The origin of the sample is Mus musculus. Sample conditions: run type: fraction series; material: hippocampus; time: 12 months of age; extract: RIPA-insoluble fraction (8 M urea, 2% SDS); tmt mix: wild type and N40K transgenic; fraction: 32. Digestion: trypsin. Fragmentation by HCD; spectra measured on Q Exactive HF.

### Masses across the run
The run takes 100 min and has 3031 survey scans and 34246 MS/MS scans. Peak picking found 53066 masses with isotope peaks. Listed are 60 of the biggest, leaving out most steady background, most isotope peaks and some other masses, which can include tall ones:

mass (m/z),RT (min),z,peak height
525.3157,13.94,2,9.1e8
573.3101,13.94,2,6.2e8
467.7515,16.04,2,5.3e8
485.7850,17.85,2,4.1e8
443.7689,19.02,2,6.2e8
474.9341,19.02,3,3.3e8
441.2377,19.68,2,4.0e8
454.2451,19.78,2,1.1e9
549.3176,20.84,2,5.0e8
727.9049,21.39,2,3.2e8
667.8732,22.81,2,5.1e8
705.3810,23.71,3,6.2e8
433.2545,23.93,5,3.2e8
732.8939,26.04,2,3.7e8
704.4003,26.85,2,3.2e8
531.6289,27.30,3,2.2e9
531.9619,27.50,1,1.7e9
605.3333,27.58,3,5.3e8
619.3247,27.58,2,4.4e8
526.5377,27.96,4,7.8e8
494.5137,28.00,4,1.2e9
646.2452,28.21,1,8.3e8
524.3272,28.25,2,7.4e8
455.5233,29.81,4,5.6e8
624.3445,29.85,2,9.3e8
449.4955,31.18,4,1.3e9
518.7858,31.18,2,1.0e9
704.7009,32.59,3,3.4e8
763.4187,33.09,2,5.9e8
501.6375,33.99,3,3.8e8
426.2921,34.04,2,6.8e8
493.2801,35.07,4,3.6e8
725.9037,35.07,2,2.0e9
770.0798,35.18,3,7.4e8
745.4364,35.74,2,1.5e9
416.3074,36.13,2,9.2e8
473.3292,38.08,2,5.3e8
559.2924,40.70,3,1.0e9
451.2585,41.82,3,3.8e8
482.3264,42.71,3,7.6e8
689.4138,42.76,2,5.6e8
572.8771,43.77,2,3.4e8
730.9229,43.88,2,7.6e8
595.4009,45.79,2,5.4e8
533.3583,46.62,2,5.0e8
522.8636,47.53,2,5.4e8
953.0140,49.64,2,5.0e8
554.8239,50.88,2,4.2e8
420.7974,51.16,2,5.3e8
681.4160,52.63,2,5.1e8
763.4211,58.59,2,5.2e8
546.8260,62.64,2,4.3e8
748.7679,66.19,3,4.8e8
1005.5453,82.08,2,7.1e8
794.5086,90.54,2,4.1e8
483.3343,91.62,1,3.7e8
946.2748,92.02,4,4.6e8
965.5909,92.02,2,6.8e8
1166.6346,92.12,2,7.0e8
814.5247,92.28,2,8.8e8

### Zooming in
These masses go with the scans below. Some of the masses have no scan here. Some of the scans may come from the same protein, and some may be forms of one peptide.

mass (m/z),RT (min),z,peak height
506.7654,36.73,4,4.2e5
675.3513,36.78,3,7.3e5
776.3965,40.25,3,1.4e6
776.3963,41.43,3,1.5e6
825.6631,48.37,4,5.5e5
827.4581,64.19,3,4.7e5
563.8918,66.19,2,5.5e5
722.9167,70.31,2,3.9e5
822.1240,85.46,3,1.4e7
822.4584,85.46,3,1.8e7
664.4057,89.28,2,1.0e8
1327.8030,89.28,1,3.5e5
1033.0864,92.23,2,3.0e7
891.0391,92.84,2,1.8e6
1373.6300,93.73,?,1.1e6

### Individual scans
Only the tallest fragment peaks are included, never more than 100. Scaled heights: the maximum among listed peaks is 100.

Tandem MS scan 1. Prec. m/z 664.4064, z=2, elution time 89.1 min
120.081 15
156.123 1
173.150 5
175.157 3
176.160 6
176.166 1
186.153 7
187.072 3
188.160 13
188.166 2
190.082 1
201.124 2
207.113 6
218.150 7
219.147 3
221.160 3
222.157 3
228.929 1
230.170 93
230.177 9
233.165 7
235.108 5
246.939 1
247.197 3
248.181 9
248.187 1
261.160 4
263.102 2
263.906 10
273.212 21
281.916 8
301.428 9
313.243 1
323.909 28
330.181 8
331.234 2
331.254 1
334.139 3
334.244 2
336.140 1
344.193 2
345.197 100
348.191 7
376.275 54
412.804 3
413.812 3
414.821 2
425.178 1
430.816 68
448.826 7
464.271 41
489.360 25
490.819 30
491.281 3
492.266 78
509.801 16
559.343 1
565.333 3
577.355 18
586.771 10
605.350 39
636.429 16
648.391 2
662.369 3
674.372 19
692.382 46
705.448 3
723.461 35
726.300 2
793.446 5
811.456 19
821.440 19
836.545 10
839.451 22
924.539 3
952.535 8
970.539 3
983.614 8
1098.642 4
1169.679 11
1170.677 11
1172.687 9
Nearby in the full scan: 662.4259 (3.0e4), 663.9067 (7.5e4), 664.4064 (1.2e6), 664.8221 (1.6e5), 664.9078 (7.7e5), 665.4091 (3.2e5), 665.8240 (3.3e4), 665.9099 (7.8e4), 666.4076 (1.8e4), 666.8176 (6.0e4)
Best hit: [TMT6plex]-DFISFIK[TMT6plex] (prob. 99%)
Source protein: Glutamate receptor ionotropic, NMDA 2A (Grin2a, P35436)
Fragment matches: {"376.275": "y1 +K[TMT6plex]", "489.360": "y2 +I", "636.429": "y3 +F", "723.461": "y4 +S", "836.545": "y5 +I", "983.614": "y6 +F", "345.197": "b1 +[TMT6plex]-D", "492.266": "b2 +F", "605.350": "b3 +I", "692.382": "b4 +S", "839.451": "b5 +F", "952.535": "b6 +I", "705.448": "y4-H2O", "674.372": "b4-H2O", "821.440": "b5-H2O", "464.271": "a2", "577.355": "a3", "811.456": "a5", "924.539": "a6", "201.124": "internal IS", "207.113": "internal SF-CO", "233.165": "internal FI-CO", "235.108": "internal SF", "261.160": "internal FI", "330.181": "internal FIS-H2O", "348.191": "internal FIS", "120.081": "F immonium", "230.170": "whole tag"}

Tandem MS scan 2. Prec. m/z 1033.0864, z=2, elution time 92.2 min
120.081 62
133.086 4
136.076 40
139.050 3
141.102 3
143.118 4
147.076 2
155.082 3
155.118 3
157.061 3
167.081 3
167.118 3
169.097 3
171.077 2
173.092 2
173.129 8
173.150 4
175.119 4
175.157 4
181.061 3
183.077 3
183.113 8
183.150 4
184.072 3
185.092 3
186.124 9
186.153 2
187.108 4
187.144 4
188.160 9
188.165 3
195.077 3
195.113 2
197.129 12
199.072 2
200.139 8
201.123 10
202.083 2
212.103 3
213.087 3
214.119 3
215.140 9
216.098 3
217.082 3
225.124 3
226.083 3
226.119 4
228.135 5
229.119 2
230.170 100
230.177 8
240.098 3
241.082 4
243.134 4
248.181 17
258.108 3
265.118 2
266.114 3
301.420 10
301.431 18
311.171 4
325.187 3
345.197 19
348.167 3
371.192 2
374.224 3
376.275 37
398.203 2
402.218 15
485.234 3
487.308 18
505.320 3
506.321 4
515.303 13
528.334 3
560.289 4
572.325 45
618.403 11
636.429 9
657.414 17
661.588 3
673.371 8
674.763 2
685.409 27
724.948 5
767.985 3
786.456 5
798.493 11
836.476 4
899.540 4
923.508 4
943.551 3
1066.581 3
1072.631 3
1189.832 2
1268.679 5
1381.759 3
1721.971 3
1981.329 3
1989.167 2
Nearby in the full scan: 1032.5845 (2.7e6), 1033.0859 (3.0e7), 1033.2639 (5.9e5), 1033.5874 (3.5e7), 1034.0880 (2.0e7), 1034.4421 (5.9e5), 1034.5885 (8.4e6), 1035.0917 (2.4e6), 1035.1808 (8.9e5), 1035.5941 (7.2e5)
Best hit: [TMT6plex]-DGLGILTTAASSMLEK[TMT6plex] (prob. 99%)
Source protein: Glutamate receptor ionotropic, NMDA 2A (Grin2a, P35436)
Fragment matches: {"376.275": "y1 +K[TMT6plex]", "505.320": "y2 +E", "618.403": "y3 +L", "836.476": "y5 +SM", "923.508": "y6 +S", "345.197": "b1 +[TMT6plex]-D", "402.218": "b2 +G", "515.303": "b3 +L", "572.325": "b4 +G", "685.409": "b5 +I", "798.493": "b6 +L", "899.540": "b7 +T", "374.224": "a2", "487.308": "a3", "657.414": "a5", "228.135": "internal GLG", "230.170": "whole tag"}

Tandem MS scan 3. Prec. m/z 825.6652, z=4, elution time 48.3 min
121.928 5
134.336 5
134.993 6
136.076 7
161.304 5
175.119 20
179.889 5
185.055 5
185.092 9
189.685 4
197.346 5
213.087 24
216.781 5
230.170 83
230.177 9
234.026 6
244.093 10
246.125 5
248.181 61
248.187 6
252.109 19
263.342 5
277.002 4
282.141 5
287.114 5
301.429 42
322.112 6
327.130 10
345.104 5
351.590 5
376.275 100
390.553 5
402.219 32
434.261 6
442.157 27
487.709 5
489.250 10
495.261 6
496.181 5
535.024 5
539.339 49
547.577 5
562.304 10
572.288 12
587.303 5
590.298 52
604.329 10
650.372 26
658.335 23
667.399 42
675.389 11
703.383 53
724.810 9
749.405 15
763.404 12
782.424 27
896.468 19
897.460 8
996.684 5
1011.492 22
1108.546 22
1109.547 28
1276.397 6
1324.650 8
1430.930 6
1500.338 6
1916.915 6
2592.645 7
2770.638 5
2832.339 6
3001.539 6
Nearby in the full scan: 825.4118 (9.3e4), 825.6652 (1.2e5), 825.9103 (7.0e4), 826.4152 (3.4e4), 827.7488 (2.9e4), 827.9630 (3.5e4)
Best hit: [TMT6plex]-GDSTLPMNRNPLHNEDGLPN[Deamidated]NDQYK[TMT6plex] at M+1 (prob. 75%) / [TMT6plex]-GDSTLPMNRNPLHNEDGLPNN[Deamidated]DQYK[TMT6plex] at M+1 (prob. 15%)
Source protein: Glutamate receptor ionotropic, NMDA 2A (Grin2a, P35436)
Fragment matches, assuming the first: {"376.275": "y1 +K[TMT6plex]", "539.339": "y2 +Y", "667.399": "y3 +Q", "782.424": "y4 +D", "896.468": "y5 +N", "1011.492": "y6 +N[Deamidated]", "1108.546": "y7 +P", "402.219": "b2 +[TMT6plex]-GD", "489.250": "b3 +S", "590.298": "b4 +T", "703.383": "b5 +L", "658.335": "b10 2+", "763.404": "b12 2+ +PL", "650.372": "y3-NH3", "572.288": "b4-H2O", "562.304": "a4", "675.389": "a5", "185.092": "internal PN[Deamidated]-CO", "213.087": "internal PN[Deamidated]", "244.093": "internal NE", "252.109": "internal HN", "327.130": "internal PN[Deamidated]N", "345.104": "internal N[Deamidated]ND", "442.157": "internal PN[Deamidated]ND", "496.181": "internal HNED", "136.076": "Y immonium", "230.170": "whole tag", "1109.547": "y7 isotope"}

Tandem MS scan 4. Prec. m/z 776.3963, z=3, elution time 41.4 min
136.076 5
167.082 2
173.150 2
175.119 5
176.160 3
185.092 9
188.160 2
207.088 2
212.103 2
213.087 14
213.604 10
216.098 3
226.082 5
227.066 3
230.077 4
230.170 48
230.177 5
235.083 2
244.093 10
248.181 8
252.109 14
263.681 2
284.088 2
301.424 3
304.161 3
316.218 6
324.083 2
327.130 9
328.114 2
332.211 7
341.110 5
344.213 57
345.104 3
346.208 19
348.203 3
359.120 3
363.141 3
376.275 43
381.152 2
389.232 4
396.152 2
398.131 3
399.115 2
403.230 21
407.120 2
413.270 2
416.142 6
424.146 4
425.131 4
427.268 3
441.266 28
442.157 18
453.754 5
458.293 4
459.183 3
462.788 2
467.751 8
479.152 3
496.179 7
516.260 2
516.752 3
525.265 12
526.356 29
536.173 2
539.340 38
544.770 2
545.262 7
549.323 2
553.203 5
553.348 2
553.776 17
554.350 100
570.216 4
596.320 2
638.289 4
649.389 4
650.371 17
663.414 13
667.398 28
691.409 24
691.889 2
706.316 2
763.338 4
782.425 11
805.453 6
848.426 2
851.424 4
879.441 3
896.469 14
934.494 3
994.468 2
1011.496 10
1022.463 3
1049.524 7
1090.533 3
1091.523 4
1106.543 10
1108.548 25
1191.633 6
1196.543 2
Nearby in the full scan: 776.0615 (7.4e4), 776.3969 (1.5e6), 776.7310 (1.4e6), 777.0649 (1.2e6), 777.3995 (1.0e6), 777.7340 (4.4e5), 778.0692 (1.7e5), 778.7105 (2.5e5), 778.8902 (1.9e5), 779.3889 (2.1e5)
Best hit: [TMT6plex]-NPLHNEDGLPN[Deamidated]NDQYK[TMT6plex] (prob. 98%)
Source protein: Glutamate receptor ionotropic, NMDA 2A (Grin2a, P35436)
Fragment matches: {"376.275": "y1 +K[TMT6plex]", "539.340": "y2 +Y", "667.398": "y3 +Q", "782.425": "y4 +D", "896.469": "y5 +N", "1011.496": "y6 +N[Deamidated]", "1108.548": "y7 +P", "344.213": "b1 +[TMT6plex]-N", "441.266": "b2 +P", "554.350": "b3 +L", "691.409": "b4 +H", "346.208": "b4 2+", "805.453": "b5 +N", "403.230": "b5 2+", "934.494": "b6 +E", "467.751": "b6 2+", "1049.524": "b7 +D", "525.265": "b7 2+", "1106.543": "b8 +G", "553.776": "b8 2+", "649.389": "y3-H2O", "650.371": "y3-NH3", "879.441": "y5-NH3", "994.468": "y6-NH3", "1090.533": "y7-H2O", "1091.523": "y7-NH3", "516.260": "b7-H2O 2+", "516.752": "b7-NH3 2+", "544.770": "b8-H2O 2+", "545.262": "b8-NH3 2+", "316.218": "a1", "413.270": "a2", "526.356": "a3", "663.414": "a4", "185.092": "internal PN[Deamidated]-CO", "213.087": "internal PN[Deamidated]", "216.098": "internal NE-CO", "226.082": "internal NE-H2O", "230.077": "internal N[Deamidated]N", "244.093": "internal NE", "252.109": "internal HN", "327.130": "internal PN[Deamidated]N", "341.110": "internal NED-H2O", "345.104": "internal N[Deamidated]ND", "348.203": "internal PLH", "359.120": "internal NED", "363.141": "internal HNE-H2O", "381.152": "internal HNE", "416.142": "internal NEDG", "442.157": "internal PN[Deamidated]ND", "496.179": "internal HNED", "570.216": "internal PN[Deamidated]NDQ", "706.316": "internal PLHNED", "136.076": "Y immonium", "230.170": "whole tag"}

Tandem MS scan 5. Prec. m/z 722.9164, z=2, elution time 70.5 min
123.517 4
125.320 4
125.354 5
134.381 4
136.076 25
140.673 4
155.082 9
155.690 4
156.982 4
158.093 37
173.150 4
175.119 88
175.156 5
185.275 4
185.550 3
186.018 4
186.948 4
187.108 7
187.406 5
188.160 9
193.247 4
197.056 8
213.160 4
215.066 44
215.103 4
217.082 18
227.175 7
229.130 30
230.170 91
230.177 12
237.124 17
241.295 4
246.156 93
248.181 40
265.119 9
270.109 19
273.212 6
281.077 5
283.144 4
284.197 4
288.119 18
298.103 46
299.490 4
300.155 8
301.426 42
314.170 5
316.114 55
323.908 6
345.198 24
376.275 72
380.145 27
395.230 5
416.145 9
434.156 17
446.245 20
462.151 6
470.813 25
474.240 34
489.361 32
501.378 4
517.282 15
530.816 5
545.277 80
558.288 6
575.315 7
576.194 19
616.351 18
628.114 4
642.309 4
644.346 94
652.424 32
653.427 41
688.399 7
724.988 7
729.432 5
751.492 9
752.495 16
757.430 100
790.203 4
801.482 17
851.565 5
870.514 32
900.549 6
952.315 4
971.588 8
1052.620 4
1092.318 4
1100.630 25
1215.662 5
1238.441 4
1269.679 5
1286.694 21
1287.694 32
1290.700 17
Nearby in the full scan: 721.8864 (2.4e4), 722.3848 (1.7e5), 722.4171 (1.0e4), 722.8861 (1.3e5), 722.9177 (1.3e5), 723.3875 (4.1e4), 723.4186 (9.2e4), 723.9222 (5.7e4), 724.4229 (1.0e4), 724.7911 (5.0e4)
Best hit: [TMT6plex]-DEAVLILSEAR (prob. 99%)
Source protein: Glutamate receptor ionotropic, NMDA 2A (Grin2a, P35436)
Fragment matches: {"175.119": "y1 +R", "246.156": "y2 +A", "575.315": "y5 +LSE", "688.399": "y6 +I", "801.482": "y7 +L", "900.549": "y8 +V", "971.588": "y9 +A", "1100.630": "y10 +E", "345.198": "b1 +[TMT6plex]-D", "474.240": "b2 +E", "545.277": "b3 +A", "644.346": "b4 +V", "757.430": "b5 +L", "870.514": "b6 +I", "158.093": "y1-NH3", "229.130": "y2-NH3", "558.288": "y5-NH3", "1052.620": "b8-H2O", "446.245": "a2", "517.282": "a3", "616.351": "a4", "729.432": "a5", "213.160": "internal VL", "217.082": "internal SE", "227.175": "internal LI", "270.109": "internal SEA-H2O", "284.197": "internal AVL", "288.119": "internal SEA", "300.155": "internal EAV", "230.170": "whole tag"}

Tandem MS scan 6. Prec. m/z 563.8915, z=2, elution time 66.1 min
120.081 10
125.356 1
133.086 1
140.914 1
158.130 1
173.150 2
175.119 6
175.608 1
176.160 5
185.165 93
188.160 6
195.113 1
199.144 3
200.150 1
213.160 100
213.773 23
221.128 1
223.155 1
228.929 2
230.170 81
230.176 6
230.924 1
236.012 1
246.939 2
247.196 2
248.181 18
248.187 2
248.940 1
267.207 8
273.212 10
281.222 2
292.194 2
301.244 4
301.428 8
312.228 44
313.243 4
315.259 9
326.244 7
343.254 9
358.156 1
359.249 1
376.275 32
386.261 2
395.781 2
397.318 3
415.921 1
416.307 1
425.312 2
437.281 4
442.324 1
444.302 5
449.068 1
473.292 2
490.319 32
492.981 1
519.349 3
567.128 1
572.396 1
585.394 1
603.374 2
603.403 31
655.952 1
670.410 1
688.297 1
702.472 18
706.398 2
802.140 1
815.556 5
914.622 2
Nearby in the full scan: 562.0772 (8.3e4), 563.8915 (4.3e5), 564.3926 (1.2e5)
Best hit: LVVIVLNK[TMT6plex] (prob. 99%)
Source protein: Glutamate receptor ionotropic, NMDA 2A (Grin2a, P35436)
Fragment matches: {"376.275": "y1 +K[TMT6plex]", "490.319": "y2 +N", "603.403": "y3 +L", "702.472": "y4 +V", "815.556": "y5 +I", "914.622": "y6 +V", "213.160": "b2 +LV", "312.228": "b3 +V", "425.312": "b4 +I", "359.249": "y1-NH3", "473.292": "y2-NH3", "585.394": "y3-H2O", "185.165": "a2", "397.318": "a4", "199.144": "internal VV", "326.244": "internal IVL", "230.170": "whole tag"}

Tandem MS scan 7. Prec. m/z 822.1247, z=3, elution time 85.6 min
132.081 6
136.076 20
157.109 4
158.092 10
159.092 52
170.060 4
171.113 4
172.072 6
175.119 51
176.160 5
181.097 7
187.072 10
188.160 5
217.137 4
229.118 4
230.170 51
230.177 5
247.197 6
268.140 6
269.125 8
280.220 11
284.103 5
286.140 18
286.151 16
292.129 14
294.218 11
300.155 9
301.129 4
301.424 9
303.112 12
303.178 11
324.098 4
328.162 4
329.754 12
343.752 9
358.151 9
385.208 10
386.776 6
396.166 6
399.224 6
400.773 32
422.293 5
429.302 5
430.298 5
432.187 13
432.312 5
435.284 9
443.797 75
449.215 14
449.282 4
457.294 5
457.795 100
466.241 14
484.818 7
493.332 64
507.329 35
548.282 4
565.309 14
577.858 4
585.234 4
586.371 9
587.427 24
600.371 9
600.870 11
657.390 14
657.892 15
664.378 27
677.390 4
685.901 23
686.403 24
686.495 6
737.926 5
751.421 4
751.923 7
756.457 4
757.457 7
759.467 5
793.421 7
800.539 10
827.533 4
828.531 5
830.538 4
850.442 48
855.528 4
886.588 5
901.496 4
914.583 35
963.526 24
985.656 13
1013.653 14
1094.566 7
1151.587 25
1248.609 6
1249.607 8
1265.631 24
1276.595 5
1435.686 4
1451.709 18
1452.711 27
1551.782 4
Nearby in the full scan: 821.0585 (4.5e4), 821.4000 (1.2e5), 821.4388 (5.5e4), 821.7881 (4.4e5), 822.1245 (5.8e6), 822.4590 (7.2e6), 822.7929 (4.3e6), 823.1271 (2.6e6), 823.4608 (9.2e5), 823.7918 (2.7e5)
Best hit: [TMT6plex]-K[TMT6plex]VNNVWNGMIGEVVYQR (prob. 99%)
Source protein: Glutamate receptor ionotropic, NMDA 2A (Grin2a, P35436)
Fragment matches: {"175.119": "y1 +R", "303.178": "y2 +Q", "466.241": "y3 +Y", "565.309": "y4 +V", "664.378": "y5 +V", "793.421": "y6 +E", "850.442": "y7 +G", "963.526": "y8 +I", "1094.566": "y9 +M", "1151.587": "y10 +G", "1265.631": "y11 +N", "1451.709": "y12 +W", "587.427": "b1 +[TMT6plex]-K[TMT6plex]", "294.218": "b1 2+", "686.495": "b2 +V", "343.752": "b2 2+", "800.539": "b3 +N", "400.773": "b3 2+", "914.583": "b4 +N", "457.795": "b4 2+", "1013.653": "b5 +V", "507.329": "b5 2+", "600.371": "b6 2+ +W", "657.390": "b7 2+ +N", "685.901": "b8 2+ +G", "751.421": "b9 2+ +M", "157.109": "y1-H2O", "158.092": "y1-NH3", "286.151": "y2-NH3", "449.215": "y3-NH3", "548.282": "y4-NH3", "1248.609": "y11-NH3", "449.282": "b4-NH3 2+", "677.390": "b8-NH3 2+", "886.588": "a4", "985.656": "a5", "171.113": "internal IG", "172.072": "internal NG", "187.072": "internal GE", "229.118": "internal EV", "286.140": "internal GEV", "292.129": "internal YQ", "300.155": "internal IGE", "301.129": "internal WN", "303.112": "internal NGM", "328.162": "internal VNN", "358.151": "internal WNG", "385.208": "internal GEVV", "399.224": "internal IGEV", "136.076": "Y immonium", "159.092": "W immonium", "230.170": "whole tag", "600.870": "b6 2+ isotope", "657.892": "b7 2+ isotope", "686.403": "b8 2+ isotope", "751.923": "b9 2+ isotope", "1249.607": "y11-NH3 isotope", "1452.711": "y12 isotope"}

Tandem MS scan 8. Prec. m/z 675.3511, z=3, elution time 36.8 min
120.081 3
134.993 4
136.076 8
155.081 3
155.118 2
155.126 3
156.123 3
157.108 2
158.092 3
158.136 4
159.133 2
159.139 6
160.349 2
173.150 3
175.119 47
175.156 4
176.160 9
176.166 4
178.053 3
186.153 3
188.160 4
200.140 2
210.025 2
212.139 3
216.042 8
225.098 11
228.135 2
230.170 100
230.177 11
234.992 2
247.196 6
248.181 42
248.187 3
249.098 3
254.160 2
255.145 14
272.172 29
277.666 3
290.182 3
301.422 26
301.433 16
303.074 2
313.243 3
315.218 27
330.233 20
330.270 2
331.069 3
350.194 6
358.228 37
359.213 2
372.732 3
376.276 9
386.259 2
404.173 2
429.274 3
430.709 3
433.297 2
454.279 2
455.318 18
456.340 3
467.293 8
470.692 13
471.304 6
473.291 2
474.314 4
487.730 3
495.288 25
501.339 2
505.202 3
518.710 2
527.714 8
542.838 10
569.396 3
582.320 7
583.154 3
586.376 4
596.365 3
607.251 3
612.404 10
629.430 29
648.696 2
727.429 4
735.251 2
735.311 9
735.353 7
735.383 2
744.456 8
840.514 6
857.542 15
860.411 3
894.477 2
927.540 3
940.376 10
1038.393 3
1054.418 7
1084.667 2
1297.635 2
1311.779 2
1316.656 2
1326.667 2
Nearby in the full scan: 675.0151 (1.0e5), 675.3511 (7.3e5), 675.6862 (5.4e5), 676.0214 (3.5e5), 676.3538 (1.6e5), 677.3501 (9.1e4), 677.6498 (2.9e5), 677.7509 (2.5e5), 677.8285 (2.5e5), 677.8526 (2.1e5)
Best hit: [TMT6plex]-QHSY[Phospho]DNILDK[TMT6plex]PR (prob. 98%)
Source protein: Glutamate receptor ionotropic, NMDA 2A (Grin2a, P35436)
Fragment matches: {"175.119": "y1 +R", "272.172": "y2 +P", "629.430": "y3 +K[TMT6plex]", "315.218": "y3 2+", "744.456": "y4 +D", "372.732": "y4 2+", "857.542": "y5 +L", "429.274": "y5 2+", "1084.667": "y7 +NI", "542.838": "y7 2+", "358.228": "b1 +[TMT6plex]-Q", "495.288": "b2 +H", "582.320": "b3 +S", "940.376": "b5 +Y[Phospho]D", "470.692": "b5 2+", "1054.418": "b6 +N", "527.714": "b6 2+", "157.108": "y1-H2O", "158.092": "y1-NH3", "254.160": "y2-H2O", "255.145": "y2-NH3", "612.404": "y3-NH3", "727.429": "y4-NH3", "840.514": "y5-NH3", "404.173": "b4-H2O 2+", "518.710": "b6-H2O 2+", "330.233": "a1", "467.293": "a2", "200.140": "internal NI-CO", "225.098": "internal HS", "228.135": "internal NI", "303.074": "internal SY[Phospho]-CO", "331.069": "internal SY[Phospho]", "455.318": "internal K[TMT6plex]P", "473.291": "internal DK[TMT6plex]", "583.154": "internal HSY[Phospho]D", "586.376": "internal LDK[TMT6plex]", "136.076": "Y immonium", "216.042": "Y(ph) immonium", "230.170": "whole tag"}

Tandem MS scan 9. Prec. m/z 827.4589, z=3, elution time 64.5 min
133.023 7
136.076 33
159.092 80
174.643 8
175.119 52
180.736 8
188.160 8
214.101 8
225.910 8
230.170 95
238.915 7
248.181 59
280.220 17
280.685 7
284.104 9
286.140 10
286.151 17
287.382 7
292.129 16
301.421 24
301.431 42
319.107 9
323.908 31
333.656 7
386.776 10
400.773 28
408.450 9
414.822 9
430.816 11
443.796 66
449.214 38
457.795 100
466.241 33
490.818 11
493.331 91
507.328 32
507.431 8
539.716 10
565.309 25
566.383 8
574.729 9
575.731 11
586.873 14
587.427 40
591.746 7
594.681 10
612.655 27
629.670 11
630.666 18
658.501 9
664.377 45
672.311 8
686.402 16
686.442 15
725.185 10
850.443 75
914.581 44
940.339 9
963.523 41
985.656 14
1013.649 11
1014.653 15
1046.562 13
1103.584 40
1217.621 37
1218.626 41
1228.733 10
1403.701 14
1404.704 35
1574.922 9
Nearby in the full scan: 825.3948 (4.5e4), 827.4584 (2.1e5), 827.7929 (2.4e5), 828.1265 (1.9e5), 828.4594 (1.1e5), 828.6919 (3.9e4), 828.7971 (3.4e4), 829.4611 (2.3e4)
Relative to scan 7, the neutral mass is about 16.00 Da heavier. Shared peaks include that scan's b5, b5 2+, y1, y3, y4, y5, y7 and y8.
Best hit: [TMT6plex]-K[TMT6plex]VNNVWNGM[Oxidation]IGEVVYQR (prob. 99%)
Source protein: Glutamate receptor ionotropic, NMDA 2A (Grin2a, P35436)
Fragment matches: {"175.119": "y1 +R", "466.241": "y3 +YQ", "565.309": "y4 +V", "664.377": "y5 +V", "850.443": "y7 +GE", "963.523": "y8 +I", "587.427": "b1 +[TMT6plex]-K[TMT6plex]", "400.773": "b3 2+ +VN", "914.581": "b4 +N", "457.795": "b4 2+", "1013.649": "b5 +V", "507.328": "b5 2+", "286.151": "y2-NH3", "449.214": "y3-NH3", "1046.562": "y9-CH4SO", "1103.584": "y10-CH4SO", "1217.621": "y11-CH4SO", "1403.701": "y12-CH4SO", "658.501": "a2", "985.656": "a5", "286.140": "internal GEV", "292.129": "internal YQ", "319.107": "internal NGM[Oxidation]", "136.076": "Y immonium", "159.092": "W immonium", "230.170": "whole tag", "1218.626": "y11-CH4SO isotope"}

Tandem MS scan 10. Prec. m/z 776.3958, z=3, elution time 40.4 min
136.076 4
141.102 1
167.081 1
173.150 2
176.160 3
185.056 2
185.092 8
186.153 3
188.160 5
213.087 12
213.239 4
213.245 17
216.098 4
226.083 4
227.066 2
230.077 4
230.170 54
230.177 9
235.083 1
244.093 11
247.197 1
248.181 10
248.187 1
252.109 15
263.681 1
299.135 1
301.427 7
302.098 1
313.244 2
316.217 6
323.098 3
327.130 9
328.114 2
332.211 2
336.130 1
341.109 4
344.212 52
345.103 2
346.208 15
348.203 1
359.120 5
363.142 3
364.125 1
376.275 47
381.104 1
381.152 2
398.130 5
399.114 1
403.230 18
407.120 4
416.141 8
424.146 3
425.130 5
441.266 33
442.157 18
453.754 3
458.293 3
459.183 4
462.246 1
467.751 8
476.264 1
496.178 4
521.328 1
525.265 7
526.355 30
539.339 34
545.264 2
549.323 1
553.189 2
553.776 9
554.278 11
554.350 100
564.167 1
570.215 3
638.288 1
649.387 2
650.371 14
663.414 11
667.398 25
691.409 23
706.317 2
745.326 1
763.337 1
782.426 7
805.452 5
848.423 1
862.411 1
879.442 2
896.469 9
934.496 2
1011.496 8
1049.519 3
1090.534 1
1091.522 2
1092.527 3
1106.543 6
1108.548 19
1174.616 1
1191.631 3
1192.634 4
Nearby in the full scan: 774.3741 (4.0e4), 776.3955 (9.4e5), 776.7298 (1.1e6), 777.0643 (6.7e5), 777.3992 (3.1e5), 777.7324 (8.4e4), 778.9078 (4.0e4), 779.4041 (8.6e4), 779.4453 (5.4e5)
Same precursor as scan 4. Shared peaks include scan 4's b8 2+, y1, y2, y3, y4, y5, y6 and y7.
Best hit: [TMT6plex]-NPLHNEDGLPN[Deamidated]NDQYK[TMT6plex] (prob. 95%)
Source protein: Glutamate receptor ionotropic, NMDA 2A (Grin2a, P35436)
Fragment matches: {"376.275": "y1 +K[TMT6plex]", "539.339": "y2 +Y", "667.398": "y3 +Q", "782.426": "y4 +D", "896.469": "y5 +N", "1011.496": "y6 +N[Deamidated]", "1108.548": "y7 +P", "344.212": "b1 +[TMT6plex]-N", "441.266": "b2 +P", "554.350": "b3 +L", "691.409": "b4 +H", "346.208": "b4 2+", "805.452": "b5 +N", "403.230": "b5 2+", "934.496": "b6 +E", "467.751": "b6 2+", "1049.519": "b7 +D", "525.265": "b7 2+", "1106.543": "b8 +G", "553.776": "b8 2+", "521.328": "y2-H2O", "649.387": "y3-H2O", "650.371": "y3-NH3", "879.442": "y5-NH3", "1090.534": "y7-H2O", "1091.522": "y7-NH3", "545.264": "b8-NH3 2+", "316.217": "a1", "526.355": "a3", "663.414": "a4", "185.092": "internal PN[Deamidated]-CO", "213.087": "internal PN[Deamidated]", "216.098": "internal NE-CO", "226.083": "internal NE-H2O", "230.077": "internal N[Deamidated]N", "244.093": "internal NE", "252.109": "internal HN", "302.098": "internal EDG", "327.130": "internal PN[Deamidated]N", "341.109": "internal NED-H2O", "345.103": "internal N[Deamidated]ND", "348.203": "internal PLH", "359.120": "internal NED", "363.142": "internal HNE-H2O", "381.152": "internal HNE", "416.141": "internal NEDG", "442.157": "internal PN[Deamidated]ND", "462.246": "internal PLHN", "496.178": "internal HNED", "570.215": "internal PN[Deamidated]NDQ", "706.317": "internal PLHNED", "136.076": "Y immonium", "230.170": "whole tag", "554.278": "b8 2+ isotope"}

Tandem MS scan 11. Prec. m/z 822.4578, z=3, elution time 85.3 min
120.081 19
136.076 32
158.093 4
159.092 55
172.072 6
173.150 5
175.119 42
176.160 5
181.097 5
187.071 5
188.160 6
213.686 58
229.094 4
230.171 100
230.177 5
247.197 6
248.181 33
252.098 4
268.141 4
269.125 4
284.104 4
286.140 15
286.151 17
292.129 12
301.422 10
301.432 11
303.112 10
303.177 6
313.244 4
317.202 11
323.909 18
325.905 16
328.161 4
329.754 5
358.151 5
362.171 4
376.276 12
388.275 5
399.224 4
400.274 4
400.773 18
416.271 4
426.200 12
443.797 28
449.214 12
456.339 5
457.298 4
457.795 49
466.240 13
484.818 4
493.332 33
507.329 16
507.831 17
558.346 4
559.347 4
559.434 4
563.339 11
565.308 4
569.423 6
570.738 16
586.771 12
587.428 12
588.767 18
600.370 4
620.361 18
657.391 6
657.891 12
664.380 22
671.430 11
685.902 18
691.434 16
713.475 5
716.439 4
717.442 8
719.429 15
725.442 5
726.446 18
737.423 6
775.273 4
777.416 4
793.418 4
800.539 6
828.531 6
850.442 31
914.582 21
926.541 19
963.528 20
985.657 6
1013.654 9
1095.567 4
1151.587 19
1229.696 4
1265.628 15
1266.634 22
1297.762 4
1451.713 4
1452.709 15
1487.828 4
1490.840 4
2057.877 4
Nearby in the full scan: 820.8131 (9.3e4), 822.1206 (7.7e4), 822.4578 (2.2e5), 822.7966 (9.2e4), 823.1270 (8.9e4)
Best hit: [TMT6plex]-K[TMT6plex]VNNVWNGMIGEVVYQR at M+1 (prob. 99%)
Source protein: Glutamate receptor ionotropic, NMDA 2A (Grin2a, P35436)
Fragment matches: {"175.119": "y1 +R", "303.177": "y2 +Q", "466.240": "y3 +Y", "565.308": "y4 +V", "664.380": "y5 +V", "793.418": "y6 +E", "850.442": "y7 +G", "963.528": "y8 +I", "1151.587": "y10 +GM", "1265.628": "y11 +N", "1451.713": "y12 +W", "587.428": "b1 +[TMT6plex]-K[TMT6plex]", "800.539": "b3 +VN", "400.773": "b3 2+", "914.582": "b4 +N", "457.795": "b4 2+", "1013.654": "b5 +V", "507.329": "b5 2+", "600.370": "b6 2+ +W", "657.391": "b7 2+ +N", "685.902": "b8 2+ +G", "158.093": "y1-NH3", "286.151": "y2-NH3", "449.214": "y3-NH3", "559.434": "a1", "985.657": "a5", "286.140": "internal GEV", "303.112": "internal NGM", "328.161": "internal VNN", "358.151": "internal WNG", "399.224": "internal IGEV", "136.076": "Y immonium", "159.092": "W immonium", "230.171": "whole tag", "507.831": "b5 2+ isotope", "657.891": "b7 2+ isotope", "1266.634": "y11 isotope", "1452.709": "y12 isotope"}

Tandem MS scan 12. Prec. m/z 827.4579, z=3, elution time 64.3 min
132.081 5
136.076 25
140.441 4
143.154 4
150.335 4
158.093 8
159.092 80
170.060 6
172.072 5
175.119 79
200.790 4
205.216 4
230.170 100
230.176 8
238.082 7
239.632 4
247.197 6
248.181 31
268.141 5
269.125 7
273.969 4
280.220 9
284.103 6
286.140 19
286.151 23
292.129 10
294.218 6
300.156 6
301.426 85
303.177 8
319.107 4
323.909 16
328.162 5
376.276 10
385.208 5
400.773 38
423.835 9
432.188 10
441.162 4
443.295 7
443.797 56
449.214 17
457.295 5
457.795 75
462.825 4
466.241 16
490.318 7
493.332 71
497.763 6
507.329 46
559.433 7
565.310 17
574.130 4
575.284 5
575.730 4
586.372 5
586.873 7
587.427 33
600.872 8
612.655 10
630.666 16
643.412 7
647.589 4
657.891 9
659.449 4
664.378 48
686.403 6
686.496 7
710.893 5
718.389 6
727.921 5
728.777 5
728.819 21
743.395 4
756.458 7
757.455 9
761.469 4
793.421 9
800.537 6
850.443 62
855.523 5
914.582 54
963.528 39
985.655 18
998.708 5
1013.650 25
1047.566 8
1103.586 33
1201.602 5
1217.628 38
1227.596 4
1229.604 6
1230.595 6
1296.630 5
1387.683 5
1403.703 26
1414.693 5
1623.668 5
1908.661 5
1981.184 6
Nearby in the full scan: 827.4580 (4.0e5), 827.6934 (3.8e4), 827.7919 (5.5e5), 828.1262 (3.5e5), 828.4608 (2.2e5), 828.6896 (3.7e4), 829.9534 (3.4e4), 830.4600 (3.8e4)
The same precursor as scan 9 and at about the same time. Shared peaks include scan 9's b5, b5 2+, y1, y3, y4, y5, y7 and y8.
Best hit: [TMT6plex]-K[TMT6plex]VNNVWNGM[Oxidation]IGEVVYQR (prob. 99%)
Source protein: Glutamate receptor ionotropic, NMDA 2A (Grin2a, P35436)
Fragment matches: {"175.119": "y1 +R", "303.177": "y2 +Q", "466.241": "y3 +Y", "565.310": "y4 +V", "664.378": "y5 +V", "793.421": "y6 +E", "850.443": "y7 +G", "963.528": "y8 +I", "587.427": "b1 +[TMT6plex]-K[TMT6plex]", "294.218": "b1 2+", "686.496": "b2 +V", "800.537": "b3 +N", "400.773": "b3 2+", "914.582": "b4 +N", "457.795": "b4 2+", "1013.650": "b5 +V", "507.329": "b5 2+", "158.093": "y1-NH3", "286.151": "y2-NH3", "449.214": "y3-NH3", "1103.586": "y10-CH4SO", "575.284": "y10-H2O 2+", "1217.628": "y11-CH4SO", "1403.703": "y12-CH4SO", "559.433": "a1", "985.655": "a5", "172.072": "internal NG", "286.140": "internal GEV", "292.129": "internal YQ", "300.156": "internal IGE", "319.107": "internal NGM[Oxidation]", "328.162": "internal VNN", "385.208": "internal GEVV", "432.188": "internal NGM[Oxidation]I", "136.076": "Y immonium", "159.092": "W immonium", "230.170": "whole tag"}

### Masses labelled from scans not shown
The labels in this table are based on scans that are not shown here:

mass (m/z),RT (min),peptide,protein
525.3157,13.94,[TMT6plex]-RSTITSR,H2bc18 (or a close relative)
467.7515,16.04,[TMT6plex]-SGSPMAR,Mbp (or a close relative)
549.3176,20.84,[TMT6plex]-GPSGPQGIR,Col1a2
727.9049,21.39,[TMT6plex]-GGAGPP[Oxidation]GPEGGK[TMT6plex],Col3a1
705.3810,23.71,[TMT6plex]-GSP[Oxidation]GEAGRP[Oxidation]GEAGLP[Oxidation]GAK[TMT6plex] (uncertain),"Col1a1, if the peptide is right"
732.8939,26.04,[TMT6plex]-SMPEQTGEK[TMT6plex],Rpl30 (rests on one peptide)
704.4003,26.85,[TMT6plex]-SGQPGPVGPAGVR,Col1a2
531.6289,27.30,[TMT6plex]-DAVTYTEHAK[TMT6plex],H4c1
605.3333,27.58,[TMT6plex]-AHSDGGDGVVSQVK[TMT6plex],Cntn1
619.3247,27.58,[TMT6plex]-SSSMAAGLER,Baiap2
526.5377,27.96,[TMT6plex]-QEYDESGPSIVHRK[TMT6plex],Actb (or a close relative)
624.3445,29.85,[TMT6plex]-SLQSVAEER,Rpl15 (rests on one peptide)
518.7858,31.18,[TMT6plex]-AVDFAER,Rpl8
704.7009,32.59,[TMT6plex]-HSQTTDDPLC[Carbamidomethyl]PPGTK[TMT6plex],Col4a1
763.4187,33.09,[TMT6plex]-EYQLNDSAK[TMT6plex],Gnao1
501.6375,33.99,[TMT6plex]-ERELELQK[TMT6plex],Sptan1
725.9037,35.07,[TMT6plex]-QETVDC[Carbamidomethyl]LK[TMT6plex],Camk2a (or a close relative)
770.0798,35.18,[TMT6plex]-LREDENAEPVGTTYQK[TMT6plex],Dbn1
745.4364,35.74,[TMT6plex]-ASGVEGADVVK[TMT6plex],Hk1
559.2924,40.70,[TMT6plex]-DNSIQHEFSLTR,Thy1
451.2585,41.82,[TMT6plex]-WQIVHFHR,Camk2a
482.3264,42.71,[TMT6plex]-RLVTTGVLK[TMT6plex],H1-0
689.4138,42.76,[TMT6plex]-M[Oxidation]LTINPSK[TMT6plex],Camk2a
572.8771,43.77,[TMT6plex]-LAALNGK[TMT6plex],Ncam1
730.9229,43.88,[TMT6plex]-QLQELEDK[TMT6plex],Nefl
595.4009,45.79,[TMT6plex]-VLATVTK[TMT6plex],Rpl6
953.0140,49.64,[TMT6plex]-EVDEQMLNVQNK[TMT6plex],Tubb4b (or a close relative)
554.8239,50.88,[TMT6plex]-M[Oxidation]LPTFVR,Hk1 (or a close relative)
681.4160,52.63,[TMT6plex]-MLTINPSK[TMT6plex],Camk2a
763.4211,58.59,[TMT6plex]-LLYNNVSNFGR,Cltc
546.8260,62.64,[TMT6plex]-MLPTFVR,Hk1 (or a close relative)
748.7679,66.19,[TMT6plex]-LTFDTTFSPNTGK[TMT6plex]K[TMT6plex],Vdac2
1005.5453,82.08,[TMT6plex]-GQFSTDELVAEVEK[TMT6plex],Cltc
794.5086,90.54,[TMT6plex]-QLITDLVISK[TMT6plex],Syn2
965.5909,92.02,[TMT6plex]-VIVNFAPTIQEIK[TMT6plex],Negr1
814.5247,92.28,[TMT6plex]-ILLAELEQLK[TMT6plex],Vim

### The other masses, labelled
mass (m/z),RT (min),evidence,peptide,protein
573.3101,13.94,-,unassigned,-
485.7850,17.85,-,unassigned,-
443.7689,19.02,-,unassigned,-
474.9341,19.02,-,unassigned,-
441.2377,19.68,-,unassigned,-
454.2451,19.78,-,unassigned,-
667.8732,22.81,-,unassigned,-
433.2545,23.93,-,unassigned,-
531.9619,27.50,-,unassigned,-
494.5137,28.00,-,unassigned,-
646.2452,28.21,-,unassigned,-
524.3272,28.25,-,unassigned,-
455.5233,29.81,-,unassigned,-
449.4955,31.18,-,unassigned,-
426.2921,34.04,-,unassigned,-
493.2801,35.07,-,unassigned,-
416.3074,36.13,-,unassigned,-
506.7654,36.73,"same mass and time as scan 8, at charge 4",[TMT6plex]-QHSY[Phospho]DNILDK[TMT6plex]PR,Grin2a
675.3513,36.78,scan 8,[TMT6plex]-QHSY[Phospho]DNILDK[TMT6plex]PR,Grin2a
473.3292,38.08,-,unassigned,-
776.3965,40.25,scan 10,[TMT6plex]-NPLHNEDGLPN[Deamidated]NDQYK[TMT6plex],Grin2a
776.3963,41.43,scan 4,[TMT6plex]-NPLHNEDGLPN[Deamidated]NDQYK[TMT6plex],Grin2a
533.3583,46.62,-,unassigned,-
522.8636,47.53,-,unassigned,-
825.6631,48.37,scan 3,[TMT6plex]-GDSTLPMNRNPLHNEDGLPN[Deamidated]NDQYK[TMT6plex] at M+1 (uncertain),Grin2a
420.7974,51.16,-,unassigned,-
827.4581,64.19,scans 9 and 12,[TMT6plex]-K[TMT6plex]VNNVWNGM[Oxidation]IGEVVYQR,Grin2a
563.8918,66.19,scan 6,LVVIVLNK[TMT6plex],Grin2a
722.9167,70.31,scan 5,[TMT6plex]-DEAVLILSEAR,Grin2a
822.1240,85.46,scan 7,[TMT6plex]-K[TMT6plex]VNNVWNGMIGEVVYQR,Grin2a
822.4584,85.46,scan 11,[TMT6plex]-K[TMT6plex]VNNVWNGMIGEVVYQR at M+1,Grin2a
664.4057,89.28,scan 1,[TMT6plex]-DFISFIK[TMT6plex],Grin2a
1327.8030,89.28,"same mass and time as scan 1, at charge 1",[TMT6plex]-DFISFIK[TMT6plex],Grin2a
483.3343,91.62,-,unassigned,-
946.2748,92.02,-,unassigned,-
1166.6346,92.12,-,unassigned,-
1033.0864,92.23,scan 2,[TMT6plex]-DGLGILTTAASSMLEK[TMT6plex],Grin2a
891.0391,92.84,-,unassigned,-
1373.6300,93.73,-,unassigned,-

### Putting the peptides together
- Scans 1, 2, 3, 4, 5, 6, 7, 8, 9, 10, 11 and 12: 8 peptides of Glutamate receptor ionotropic, NMDA 2A (Grin2a, P35436). These scans cover residues 182-188, 234-244, 294-309, 361-368, 488-504, 1161-1185 and 1289-1300 of its 1464 residues.